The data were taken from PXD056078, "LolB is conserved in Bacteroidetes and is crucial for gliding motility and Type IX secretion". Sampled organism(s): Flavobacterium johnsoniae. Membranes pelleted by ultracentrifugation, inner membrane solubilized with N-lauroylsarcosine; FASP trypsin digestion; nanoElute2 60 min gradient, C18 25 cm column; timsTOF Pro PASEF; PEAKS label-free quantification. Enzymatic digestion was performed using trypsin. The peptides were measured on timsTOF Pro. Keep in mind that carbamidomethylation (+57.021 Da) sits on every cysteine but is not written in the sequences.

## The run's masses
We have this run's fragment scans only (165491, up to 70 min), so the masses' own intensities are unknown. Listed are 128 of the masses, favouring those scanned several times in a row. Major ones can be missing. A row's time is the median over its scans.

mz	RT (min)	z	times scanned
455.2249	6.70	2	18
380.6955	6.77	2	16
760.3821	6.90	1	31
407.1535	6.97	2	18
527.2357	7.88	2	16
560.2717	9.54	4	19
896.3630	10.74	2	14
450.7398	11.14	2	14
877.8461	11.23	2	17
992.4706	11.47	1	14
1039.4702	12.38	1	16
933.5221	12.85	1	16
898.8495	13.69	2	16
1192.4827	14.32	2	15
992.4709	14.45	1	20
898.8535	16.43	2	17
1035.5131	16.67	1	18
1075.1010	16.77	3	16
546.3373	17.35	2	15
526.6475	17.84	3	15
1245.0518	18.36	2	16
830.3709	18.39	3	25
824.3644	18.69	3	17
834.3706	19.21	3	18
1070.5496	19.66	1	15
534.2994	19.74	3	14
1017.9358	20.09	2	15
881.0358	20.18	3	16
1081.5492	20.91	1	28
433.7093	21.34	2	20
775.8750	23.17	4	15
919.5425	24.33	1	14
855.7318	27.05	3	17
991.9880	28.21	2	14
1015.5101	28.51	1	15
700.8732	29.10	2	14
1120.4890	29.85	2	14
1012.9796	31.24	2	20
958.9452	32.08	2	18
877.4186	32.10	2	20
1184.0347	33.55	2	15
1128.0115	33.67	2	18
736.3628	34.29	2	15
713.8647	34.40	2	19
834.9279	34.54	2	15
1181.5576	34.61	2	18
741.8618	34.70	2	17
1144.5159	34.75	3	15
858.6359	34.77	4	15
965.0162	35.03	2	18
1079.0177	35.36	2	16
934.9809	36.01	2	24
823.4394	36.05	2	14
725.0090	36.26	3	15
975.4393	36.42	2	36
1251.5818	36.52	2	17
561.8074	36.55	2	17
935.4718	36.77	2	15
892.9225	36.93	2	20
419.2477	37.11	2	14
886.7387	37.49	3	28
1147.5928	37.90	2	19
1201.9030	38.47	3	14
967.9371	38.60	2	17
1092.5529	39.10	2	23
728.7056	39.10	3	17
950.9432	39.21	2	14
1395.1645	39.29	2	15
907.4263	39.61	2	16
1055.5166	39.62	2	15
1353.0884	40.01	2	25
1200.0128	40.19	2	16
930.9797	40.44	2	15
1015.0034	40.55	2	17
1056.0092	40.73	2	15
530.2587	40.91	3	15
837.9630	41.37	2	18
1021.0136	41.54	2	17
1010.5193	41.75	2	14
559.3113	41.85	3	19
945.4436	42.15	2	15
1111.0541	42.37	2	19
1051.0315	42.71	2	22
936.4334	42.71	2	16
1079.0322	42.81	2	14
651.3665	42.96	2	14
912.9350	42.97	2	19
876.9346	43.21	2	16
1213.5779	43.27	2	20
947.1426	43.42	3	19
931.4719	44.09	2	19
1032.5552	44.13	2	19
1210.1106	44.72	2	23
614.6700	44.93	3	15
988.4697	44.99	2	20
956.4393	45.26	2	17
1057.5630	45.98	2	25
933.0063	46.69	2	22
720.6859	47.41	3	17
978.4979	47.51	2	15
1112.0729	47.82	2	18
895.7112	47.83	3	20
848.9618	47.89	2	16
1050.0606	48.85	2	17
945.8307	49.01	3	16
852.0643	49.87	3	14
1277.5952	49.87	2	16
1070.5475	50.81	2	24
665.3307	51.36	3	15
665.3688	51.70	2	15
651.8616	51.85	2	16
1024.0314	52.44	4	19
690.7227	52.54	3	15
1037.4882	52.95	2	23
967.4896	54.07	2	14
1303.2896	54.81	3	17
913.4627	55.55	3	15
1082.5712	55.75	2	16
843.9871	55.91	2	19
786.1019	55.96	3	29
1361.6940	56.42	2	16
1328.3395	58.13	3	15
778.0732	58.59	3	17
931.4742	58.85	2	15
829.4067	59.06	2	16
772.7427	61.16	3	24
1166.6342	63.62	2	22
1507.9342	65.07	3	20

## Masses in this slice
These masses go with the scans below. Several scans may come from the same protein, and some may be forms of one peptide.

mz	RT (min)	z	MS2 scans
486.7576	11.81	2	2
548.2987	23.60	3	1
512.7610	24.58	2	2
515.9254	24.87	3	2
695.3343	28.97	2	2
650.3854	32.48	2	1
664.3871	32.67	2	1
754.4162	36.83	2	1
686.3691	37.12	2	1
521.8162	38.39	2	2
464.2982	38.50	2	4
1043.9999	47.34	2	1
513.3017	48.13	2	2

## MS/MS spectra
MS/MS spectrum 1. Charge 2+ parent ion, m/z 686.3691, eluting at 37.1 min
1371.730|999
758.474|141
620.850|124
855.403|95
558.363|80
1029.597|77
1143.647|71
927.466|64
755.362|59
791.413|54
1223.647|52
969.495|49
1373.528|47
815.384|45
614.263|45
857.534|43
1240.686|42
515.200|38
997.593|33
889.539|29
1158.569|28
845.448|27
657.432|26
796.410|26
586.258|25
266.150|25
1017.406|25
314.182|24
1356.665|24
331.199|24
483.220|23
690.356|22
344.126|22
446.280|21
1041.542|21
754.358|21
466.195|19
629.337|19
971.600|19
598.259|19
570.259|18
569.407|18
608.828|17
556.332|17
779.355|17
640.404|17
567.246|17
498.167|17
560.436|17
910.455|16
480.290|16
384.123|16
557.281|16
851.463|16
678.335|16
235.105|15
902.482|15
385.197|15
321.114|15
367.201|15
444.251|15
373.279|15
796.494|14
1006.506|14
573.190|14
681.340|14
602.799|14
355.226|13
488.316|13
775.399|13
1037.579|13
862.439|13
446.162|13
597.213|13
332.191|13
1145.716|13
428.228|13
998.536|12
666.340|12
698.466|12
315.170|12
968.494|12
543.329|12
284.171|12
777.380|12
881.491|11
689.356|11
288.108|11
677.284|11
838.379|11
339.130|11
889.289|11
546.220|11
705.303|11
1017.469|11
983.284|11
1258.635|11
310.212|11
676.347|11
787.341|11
Peak labels:
  332.191 y3
  558.363 y5
  657.432 y6
  758.474 y7
  857.534 y8
  971.600 y9
  1143.647 y11
  1240.686 y12
  620.850 y12^2+
  344.126 b3
  515.200 b5
  614.263 b6
  927.466 b9
  314.182 y3-H2O
  315.170 y3-NH3
  640.404 y6-NH3
  1223.647 y12-NH3
  498.167 b5-NH3
  1371.730 parent
  483.220 int(PDGNV)
Interpretation: MPDGNVTVILQGK (prob. 99%)
From: Lon protease (lon, A5FG89)
Another precursor seems to contribute: LTSTITGVEM(+15.99)FR (2+), giving y6 754.358, y7 855.403, b9 902.482, y8 968.494

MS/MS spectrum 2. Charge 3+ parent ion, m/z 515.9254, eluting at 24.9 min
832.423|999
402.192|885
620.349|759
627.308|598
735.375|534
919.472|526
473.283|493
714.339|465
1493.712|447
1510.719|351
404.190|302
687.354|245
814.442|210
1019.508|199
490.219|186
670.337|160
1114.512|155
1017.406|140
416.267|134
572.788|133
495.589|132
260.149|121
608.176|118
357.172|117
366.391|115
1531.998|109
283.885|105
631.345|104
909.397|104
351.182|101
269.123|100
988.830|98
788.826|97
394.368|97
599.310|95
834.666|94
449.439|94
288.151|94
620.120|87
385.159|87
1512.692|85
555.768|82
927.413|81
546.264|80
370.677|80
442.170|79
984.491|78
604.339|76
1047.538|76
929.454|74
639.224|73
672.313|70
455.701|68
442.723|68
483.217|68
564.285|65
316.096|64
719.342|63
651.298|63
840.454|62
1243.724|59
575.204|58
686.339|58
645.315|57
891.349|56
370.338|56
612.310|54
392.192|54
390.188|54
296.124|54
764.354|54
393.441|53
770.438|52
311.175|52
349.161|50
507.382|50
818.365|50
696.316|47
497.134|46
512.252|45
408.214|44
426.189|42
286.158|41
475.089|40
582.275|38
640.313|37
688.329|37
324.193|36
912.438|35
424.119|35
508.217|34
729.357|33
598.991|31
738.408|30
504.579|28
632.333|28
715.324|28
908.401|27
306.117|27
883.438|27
Peak labels:
  416.267 y3
  473.283 y4
  620.349 y5
  735.375 y6
  832.423 y7
  919.472 y8
  1047.538 y9
  572.788 y10^2+
  288.151 b2
  402.192 b3
  627.308 b5
  714.339 b6
  686.339 b12^2+
  286.158 y2-NH3
  408.214 y7-NH3^2+
  564.285 y10-NH3^2+
  385.159 b3-NH3
  696.316 b6-H2O
  349.161 b6-NH3^2+
  908.401 b8-H2O
  909.397 b8-NH3
  260.149 a2
  599.310 a5
Interpretation: RMNPQSPDFGIQR (prob. 99%)
From: Lon protease (lon, A5FG89)

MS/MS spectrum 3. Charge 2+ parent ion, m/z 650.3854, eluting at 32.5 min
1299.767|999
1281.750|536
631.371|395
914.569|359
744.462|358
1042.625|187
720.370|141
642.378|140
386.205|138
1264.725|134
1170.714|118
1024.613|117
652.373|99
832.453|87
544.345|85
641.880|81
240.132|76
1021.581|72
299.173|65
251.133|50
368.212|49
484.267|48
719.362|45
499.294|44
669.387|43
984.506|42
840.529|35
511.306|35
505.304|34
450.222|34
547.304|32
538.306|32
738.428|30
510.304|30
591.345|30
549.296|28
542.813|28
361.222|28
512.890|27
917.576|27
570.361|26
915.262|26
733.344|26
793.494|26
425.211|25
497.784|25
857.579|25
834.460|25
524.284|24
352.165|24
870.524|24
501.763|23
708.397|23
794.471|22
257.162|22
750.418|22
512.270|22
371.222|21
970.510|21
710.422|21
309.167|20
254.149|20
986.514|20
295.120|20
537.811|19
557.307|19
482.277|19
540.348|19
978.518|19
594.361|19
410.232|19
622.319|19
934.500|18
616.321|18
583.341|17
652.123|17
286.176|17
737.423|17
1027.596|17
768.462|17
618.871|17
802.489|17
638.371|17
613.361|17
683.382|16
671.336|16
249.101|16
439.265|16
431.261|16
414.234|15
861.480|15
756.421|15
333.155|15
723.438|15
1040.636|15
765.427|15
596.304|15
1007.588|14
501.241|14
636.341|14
Peak labels:
  431.261 y4
  544.345 y5
  631.371 y6
  744.462 y7
  914.569 y9
  1042.625 y10
  1170.714 y11
  386.205 b3
  669.387 b6
  756.421 b7
  414.234 y4-NH3
  613.361 y6-H2O
  840.529 y8-NH3
  1024.613 y10-H2O
  240.132 b2-H2O
  425.211 b4-H2O
  538.306 b5-H2O
  652.373 b6-NH3
  738.428 b7-H2O
  512.270 b10-NH3^2+
  641.880 parent-NH3^2+
  1299.767 parent
  299.173 int(QGL)
Interpretation: EKQGLLSINGLK (prob. 99%)
From: Lon protease (lon, A5FG89)

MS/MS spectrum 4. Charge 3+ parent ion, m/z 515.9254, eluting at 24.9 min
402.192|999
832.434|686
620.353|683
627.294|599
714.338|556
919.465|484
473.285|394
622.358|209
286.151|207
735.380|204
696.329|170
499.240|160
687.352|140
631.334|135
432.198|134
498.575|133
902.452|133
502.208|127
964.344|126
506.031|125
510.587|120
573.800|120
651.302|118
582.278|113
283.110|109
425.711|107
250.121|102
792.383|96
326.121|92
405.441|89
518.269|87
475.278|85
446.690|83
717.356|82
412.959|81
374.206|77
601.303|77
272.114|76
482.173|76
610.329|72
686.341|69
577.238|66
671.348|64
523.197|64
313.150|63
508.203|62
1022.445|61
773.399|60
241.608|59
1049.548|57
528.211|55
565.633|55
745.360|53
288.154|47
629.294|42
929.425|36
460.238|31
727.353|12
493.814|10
Same precursor as scan 2 and at about the same time. Recurring here: that scan's b2, b3, b6, y4, y5, y6, y7 and y8.
Peak labels:
  473.285 y4
  620.353 y5
  735.380 y6
  832.434 y7
  919.465 y8
  460.238 y8^2+
  288.154 b2
  402.192 b3
  499.240 b4
  714.338 b6
  286.151 y2-NH3
  696.329 b6-H2O
  686.341 a6
  313.150 int(PQS)
Interpretation: RMNPQSPDFGIQR (prob. 99%)
From: Lon protease (lon, A5FG89)

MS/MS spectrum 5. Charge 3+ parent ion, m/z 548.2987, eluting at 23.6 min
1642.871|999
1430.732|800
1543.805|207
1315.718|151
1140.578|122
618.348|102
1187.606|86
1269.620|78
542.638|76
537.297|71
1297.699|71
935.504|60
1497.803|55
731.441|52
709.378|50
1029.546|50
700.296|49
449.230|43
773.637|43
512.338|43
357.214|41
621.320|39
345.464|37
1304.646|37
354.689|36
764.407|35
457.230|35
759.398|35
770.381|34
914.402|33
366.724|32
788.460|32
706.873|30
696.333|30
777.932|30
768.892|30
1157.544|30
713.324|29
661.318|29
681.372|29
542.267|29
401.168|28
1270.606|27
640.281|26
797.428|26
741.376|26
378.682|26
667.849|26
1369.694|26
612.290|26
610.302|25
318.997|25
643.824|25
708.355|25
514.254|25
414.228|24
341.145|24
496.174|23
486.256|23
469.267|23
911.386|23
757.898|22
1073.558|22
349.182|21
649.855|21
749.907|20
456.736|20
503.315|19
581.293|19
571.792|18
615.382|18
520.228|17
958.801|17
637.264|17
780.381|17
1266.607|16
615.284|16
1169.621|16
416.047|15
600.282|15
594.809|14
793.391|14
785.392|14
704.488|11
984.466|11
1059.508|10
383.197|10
Peak labels:
  503.315 y4
  618.348 y5
  731.441 y6
  788.460 y7
  935.504 y8
  1187.606 y10
  1315.718 y11
  1430.732 y12
  1543.805 y13
  708.355 b6
  354.689 b6^2+
  456.736 b8^2+
  1140.578 b10
  1269.620 b11
  357.214 y6-H2O^2+
  1297.699 y11-H2O
  706.873 y12-H2O^2+
  457.230 int(LDEV)
Interpretation: VLDKDHFGLDEVKK (prob. 99%)
From: Lon protease (lon, A5FG89)

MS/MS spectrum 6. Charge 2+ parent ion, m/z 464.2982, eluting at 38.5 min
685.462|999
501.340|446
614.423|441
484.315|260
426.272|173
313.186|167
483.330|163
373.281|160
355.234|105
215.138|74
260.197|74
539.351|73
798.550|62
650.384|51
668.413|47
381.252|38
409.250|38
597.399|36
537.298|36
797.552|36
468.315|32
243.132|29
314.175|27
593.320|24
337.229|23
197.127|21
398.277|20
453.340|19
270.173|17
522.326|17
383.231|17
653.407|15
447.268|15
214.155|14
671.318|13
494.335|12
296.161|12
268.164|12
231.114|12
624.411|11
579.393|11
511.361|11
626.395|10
Peak labels:
  260.197 y2
  373.281 y3
  501.340 y4
  614.423 y5
  685.462 y6
  798.550 y7
  243.132 b2
  314.175 b3
  483.330 y4-H2O
  484.315 y4-NH3
  597.399 y5-NH3
  296.161 b3-H2O
  537.298 b5-H2O
  650.384 b6-H2O
  215.138 a2
  313.186 int(AIQ)
  355.234 int(IQI)
  426.272 int(LAIQ)
  468.315 int(IQII)
Interpretation: ELAIQIIK (prob. 99%)
From: Lon protease (lon, A5FG89)

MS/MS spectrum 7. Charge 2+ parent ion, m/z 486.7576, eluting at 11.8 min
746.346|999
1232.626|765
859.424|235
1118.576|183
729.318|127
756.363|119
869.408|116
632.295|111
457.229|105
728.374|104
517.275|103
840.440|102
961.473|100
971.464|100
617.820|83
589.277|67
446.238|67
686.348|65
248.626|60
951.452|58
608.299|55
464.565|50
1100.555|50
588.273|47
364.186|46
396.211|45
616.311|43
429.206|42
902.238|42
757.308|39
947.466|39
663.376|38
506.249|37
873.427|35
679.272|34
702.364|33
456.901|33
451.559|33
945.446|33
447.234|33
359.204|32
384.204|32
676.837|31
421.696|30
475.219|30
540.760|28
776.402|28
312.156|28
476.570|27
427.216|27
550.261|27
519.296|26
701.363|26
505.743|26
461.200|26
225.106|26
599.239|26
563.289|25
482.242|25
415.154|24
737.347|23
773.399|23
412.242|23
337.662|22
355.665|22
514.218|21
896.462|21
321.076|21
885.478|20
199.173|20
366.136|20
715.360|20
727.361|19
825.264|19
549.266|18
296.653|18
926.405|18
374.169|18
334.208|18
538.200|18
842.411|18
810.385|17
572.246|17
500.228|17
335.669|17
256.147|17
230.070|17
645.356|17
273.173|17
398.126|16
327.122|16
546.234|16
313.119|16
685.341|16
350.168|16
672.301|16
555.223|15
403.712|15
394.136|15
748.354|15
Peak labels:
  446.238 y5
  517.275 y6
  746.346 y8
  859.424 y9
  729.318 y8-NH3
  842.411 y9-NH3
Interpretation: LINDANAGGK (prob. 99%)
From: Lon protease (lon, A5FG89)
Another precursor seems to contribute: SHNRPYLNDSPR (3+), giving y3 359.204, y5 588.273, y6 701.363, y8 961.473

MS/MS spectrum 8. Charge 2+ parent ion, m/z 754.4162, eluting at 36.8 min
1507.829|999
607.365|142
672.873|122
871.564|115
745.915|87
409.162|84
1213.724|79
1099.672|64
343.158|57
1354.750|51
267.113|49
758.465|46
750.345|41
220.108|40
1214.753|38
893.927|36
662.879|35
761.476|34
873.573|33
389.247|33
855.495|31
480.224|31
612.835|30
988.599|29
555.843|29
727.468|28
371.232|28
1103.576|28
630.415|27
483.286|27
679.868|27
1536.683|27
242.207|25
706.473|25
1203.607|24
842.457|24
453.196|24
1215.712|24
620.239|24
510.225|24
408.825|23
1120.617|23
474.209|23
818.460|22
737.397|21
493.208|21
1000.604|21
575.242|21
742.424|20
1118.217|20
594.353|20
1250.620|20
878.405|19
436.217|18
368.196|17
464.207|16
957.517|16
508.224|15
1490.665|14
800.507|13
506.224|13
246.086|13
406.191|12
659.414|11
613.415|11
Peak labels:
  389.247 y3
  630.415 y5
  758.465 y6
  871.564 y7
  1000.604 y8
  1099.672 y9
  1213.724 y10
  607.365 y10^2+
  672.873 y11^2+
  409.162 b3
  508.224 b4
  750.345 b6
  878.405 b7
  371.232 y3-H2O
  620.239 b5-NH3
  267.113 a2
  480.224 a4
  1507.829 parent
Interpretation: YMNVELQKLELK (prob. 99%)
From: Lon protease (lon, A5FG89)

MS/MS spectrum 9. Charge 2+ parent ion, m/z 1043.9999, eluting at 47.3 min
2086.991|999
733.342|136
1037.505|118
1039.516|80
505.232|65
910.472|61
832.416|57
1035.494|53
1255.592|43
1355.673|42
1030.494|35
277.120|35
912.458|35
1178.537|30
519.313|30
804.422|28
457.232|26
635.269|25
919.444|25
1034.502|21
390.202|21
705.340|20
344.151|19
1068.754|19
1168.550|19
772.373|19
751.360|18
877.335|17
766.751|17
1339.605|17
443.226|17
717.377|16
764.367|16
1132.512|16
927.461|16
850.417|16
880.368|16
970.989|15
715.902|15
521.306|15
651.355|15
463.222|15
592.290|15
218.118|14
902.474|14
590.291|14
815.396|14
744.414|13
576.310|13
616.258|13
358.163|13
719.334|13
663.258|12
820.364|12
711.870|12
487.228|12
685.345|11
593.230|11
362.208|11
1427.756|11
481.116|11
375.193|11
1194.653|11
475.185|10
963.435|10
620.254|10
Peak labels:
  519.313 y5
  910.472 y8
  1039.516 y9
  1168.550 y10
  1255.592 y11
  277.120 b2
  390.202 b3
  505.232 b4
  733.342 b6
  832.416 b7
  919.444 b8
  487.228 b4-H2O
  616.258 b5-H2O
  362.208 a3
  804.422 a7
  1035.494 parent-NH3^2+
  2086.991 parent
  358.163 int(EID)
  457.232 int(IDEV)
Interpretation: FEIDEVVSEEPYMTASIK (prob. 99%)
From: Lon protease (lon, A5FG89)

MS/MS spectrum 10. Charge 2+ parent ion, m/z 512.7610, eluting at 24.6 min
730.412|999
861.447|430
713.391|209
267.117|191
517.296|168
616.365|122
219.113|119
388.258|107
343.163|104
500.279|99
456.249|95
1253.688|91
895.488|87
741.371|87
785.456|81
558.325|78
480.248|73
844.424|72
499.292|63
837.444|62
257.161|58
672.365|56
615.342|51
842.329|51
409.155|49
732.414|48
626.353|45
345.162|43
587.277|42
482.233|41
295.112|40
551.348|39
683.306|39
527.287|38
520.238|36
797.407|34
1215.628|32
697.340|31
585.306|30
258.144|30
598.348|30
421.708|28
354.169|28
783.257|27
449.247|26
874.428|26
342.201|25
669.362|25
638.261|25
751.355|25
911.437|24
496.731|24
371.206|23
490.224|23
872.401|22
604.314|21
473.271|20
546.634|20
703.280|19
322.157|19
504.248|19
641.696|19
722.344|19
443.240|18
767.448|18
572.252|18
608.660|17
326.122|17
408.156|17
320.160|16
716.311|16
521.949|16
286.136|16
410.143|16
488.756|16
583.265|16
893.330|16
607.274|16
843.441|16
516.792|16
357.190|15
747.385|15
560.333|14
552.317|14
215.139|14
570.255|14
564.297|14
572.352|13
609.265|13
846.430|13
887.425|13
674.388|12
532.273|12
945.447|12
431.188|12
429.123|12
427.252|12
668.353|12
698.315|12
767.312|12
Compared with scan 8, this peptide measures about 483.31 Da lighter. Shared peaks include that scan's b3. Shifted by that mass: scan 8's y7 to 388.258 (y3 here), y8 to 517.296 (y4 here), y9 to 616.365 (y5 here), y10 to 730.412 (y6 here).
Peak labels:
  388.258 y3
  517.296 y4
  616.365 y5
  730.412 y6
  861.447 y7
  295.112 b2
  409.155 b3
  257.161 y2-H2O
  258.144 y2-NH3
  499.292 y4-H2O
  500.279 y4-NH3
  598.348 y5-H2O
  713.391 y6-NH3
  357.190 y6-NH3^2+
  843.441 y7-H2O
  844.424 y7-NH3
  267.117 a2
  504.248 parent-NH3^2+
  342.201 int(VEL)
  343.163 int(NVE)
  345.162 int(MNV)
  456.249 int(NVEL)
Interpretation: YMNVELQK (prob. 99%)
From: Lon protease (lon, A5FG89)

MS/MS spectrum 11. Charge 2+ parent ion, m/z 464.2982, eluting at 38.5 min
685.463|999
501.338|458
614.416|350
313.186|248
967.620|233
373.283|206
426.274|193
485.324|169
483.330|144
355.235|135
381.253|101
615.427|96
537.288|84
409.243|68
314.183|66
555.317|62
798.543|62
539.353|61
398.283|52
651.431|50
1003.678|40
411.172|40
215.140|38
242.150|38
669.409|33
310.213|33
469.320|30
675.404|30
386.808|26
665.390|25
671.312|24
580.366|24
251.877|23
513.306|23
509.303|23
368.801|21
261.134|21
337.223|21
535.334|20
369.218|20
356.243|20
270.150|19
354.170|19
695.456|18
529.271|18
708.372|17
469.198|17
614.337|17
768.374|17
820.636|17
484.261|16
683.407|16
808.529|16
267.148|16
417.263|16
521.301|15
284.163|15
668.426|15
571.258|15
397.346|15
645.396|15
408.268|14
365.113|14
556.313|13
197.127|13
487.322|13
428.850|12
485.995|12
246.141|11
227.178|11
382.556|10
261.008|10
The same precursor as scan 6 and at about the same time. The peaks in common include that scan's y3, y4, y5, y6 and y7.
Peak labels:
  373.283 y3
  501.338 y4
  614.416 y5
  685.463 y6
  798.543 y7
  555.317 b5
  483.330 y4-H2O
  668.426 y6-NH3
  409.243 b4-H2O
  215.140 a2
  242.150 int(IQ)
  313.186 int(AIQ)
  355.235 int(IQI)
  426.274 int(LAIQ)
Interpretation: ELAIQIIK (prob. 98%)
From: Lon protease (lon, A5FG89)

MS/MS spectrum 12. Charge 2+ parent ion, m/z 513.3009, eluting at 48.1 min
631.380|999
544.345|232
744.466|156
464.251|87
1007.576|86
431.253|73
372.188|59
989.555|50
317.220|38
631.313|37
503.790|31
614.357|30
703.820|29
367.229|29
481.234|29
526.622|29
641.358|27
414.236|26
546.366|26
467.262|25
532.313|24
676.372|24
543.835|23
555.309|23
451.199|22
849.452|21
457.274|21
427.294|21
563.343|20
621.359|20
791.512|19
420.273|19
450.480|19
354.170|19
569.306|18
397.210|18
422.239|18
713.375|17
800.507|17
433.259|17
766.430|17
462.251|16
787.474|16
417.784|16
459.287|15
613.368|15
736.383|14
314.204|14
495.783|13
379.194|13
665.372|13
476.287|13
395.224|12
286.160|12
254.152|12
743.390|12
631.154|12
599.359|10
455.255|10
Compared with scan 3, the neutral mass is about 274.17 Da lighter. The peaks in common include that scan's y4, y5, y6 and y7. Moved by the same mass: that scan's b6 to 395.224 (b4 here).
Peak labels:
  317.220 y3
  431.253 y4
  544.345 y5
  631.380 y6
  744.466 y7
  395.224 b4
  414.236 y4-NH3
  613.368 y6-H2O
  614.357 y6-NH3
  420.273 y8-H2O^2+
  464.251 b5-H2O
  254.152 a3
  372.188 int(SING)
  427.294 int(LLSI)
Interpretation: (-17.03)-QGLLSINGLK (prob. 99%)
From: Lon protease (lon, A5FG89)

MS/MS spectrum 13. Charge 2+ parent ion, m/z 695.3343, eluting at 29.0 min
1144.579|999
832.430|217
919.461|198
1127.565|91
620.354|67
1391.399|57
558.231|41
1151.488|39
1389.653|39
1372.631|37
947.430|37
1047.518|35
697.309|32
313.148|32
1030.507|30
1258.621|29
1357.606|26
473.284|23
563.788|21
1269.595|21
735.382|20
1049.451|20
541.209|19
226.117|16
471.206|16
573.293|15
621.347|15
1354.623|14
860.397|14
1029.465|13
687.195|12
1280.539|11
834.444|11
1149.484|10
Compared with scan 2, this peptide measures about 156.10 Da lighter. The peaks in common include scan 2's y4, y5, y6, y7, y8 and y9. Moved by the same mass: that scan's b5 to 471.206 (b4 here), b6 to 558.231 (b5 here).
Peak labels:
  473.284 y4
  620.354 y5
  735.382 y6
  832.430 y7
  919.461 y8
  1047.518 y9
  1144.579 y10
  1258.621 y11
  471.206 b4
  558.231 b5
  1030.507 y9-NH3
  1127.565 y10-NH3
  563.788 y10-H2O^2+
  541.209 b5-NH3
  1389.653 parent
  226.117 int(PQ)
Interpretation: MNPQSPDFGIQR (prob. 99%)
From: Lon protease (lon, A5FG89)

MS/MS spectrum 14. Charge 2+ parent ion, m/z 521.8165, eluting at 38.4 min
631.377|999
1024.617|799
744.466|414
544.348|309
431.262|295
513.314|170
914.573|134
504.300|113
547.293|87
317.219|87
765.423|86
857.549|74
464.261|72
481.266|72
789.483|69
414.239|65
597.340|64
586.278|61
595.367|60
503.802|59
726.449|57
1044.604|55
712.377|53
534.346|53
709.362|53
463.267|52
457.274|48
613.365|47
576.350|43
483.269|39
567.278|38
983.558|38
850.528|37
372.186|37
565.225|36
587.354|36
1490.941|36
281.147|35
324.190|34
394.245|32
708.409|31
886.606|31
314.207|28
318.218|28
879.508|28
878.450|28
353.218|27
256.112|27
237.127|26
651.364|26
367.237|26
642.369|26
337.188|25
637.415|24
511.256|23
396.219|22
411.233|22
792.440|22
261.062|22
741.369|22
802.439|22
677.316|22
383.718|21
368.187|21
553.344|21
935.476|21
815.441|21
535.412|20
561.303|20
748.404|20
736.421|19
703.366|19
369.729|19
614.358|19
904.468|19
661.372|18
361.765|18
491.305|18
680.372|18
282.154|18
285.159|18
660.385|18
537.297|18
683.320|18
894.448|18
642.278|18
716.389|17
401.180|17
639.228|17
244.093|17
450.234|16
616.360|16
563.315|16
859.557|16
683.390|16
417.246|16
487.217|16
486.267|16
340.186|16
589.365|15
Compared with scan 12, this peptide measures about 17.03 Da heavier. The peaks in common include scan 12's y3, y4, y5, y6 and y7.
Peak labels:
  317.219 y3
  431.262 y4
  544.348 y5
  631.377 y6
  744.466 y7
  857.549 y8
  914.573 y9
  414.239 y4-NH3
  613.365 y6-H2O
  614.358 y6-NH3
  726.449 y7-H2O
  394.245 b4-H2O
  708.409 b7-H2O
  765.423 b8-H2O
  879.508 b9-NH3
  285.159 int(ING)
  314.207 int(LLS)
Interpretation: QGLLSINGLK (prob. 99%)
From: Lon protease (lon, A5FG89)

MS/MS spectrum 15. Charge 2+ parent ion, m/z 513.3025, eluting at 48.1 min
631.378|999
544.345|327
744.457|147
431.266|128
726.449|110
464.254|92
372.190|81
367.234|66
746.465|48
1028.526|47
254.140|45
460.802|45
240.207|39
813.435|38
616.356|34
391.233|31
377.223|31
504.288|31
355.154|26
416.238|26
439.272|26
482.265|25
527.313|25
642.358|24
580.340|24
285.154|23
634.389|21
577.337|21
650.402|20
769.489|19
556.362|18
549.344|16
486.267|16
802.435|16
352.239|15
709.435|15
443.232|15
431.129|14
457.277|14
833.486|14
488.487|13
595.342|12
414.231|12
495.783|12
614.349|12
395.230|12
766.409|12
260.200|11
Same precursor as scan 12 and at about the same time. Recurring here: scan 12's b4, y5, y6 and y7.
Peak labels:
  260.200 y2
  431.266 y4
  544.345 y5
  631.378 y6
  744.457 y7
  395.230 b4
  482.265 b5
  595.342 b6
  766.409 b8
  414.231 y4-NH3
  527.313 y5-NH3
  614.349 y6-NH3
  726.449 y7-H2O
  377.223 b4-H2O
  464.254 b5-H2O
  577.337 b6-H2O
  367.234 a4
  504.288 parent-H2O^2+
  285.154 int(ING)
  372.190 int(SING)
Interpretation: (-17.03)-QGLLSINGLK (prob. 99%)
From: Lon protease (lon, A5FG89)

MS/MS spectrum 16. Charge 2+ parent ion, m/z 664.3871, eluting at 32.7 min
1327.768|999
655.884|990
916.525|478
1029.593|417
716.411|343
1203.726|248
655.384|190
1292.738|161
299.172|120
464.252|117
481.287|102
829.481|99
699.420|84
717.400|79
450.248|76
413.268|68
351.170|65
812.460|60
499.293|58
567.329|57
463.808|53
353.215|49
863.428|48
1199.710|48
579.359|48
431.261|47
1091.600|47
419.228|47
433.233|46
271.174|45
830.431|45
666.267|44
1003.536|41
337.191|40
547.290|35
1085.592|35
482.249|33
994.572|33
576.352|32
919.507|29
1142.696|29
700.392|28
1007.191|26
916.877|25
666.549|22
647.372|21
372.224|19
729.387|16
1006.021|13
Relative to scan 14, this peptide measures about 285.14 Da heavier. Shifted by that mass: scan 14's y4 to 716.411 (y6 here), y5 to 829.481 (y7 here), y6 to 916.525 (y8 here), y7 to 1029.593 (y9 here), y8 to 1142.696 (y10 here).
Peak labels:
  716.411 y6
  829.481 y7
  916.525 y8
  1029.593 y9
  1142.696 y10
  1199.710 y11
  299.172 b3
  499.293 b5
  812.460 y7-NH3
  450.248 y8-NH3^2+
  271.174 a3
  655.384 parent-H2O^2+
  655.884 parent-NH3^2+
  1327.768 parent
Interpretation: QGLLSINGLKER (prob. 99%)
From: Lon protease (lon, A5FG89)

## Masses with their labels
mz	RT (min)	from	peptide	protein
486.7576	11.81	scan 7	LINDANAGGK	lon
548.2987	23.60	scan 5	VLDKDHFGLDEVKK	lon
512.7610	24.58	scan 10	YMNVELQK	lon
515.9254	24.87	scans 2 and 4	RMNPQSPDFGIQR	lon
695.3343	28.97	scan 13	MNPQSPDFGIQR	lon
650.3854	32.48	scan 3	EKQGLLSINGLK	lon
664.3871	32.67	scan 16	QGLLSINGLKER	lon
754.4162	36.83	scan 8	YMNVELQKLELK	lon
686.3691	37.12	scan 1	MPDGNVTVILQGK	lon
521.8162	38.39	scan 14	QGLLSINGLK	lon
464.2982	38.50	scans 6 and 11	ELAIQIIK	lon
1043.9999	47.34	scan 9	FEIDEVVSEEPYMTASIK	lon
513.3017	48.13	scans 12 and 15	(-17.03)-QGLLSINGLK	lon

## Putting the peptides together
- Scans 1, 2, 3, 4, 5, 6, 7, 8, 9, 10, 11, 12, 13, 14, 15 and 16: 12 peptides of Lon protease (lon, A5FG89). These scans cover residues 72-81, 116-128, 131-148, 171-178, 214-227, 234-245, 314-326 and 353-366 of its 817 residues.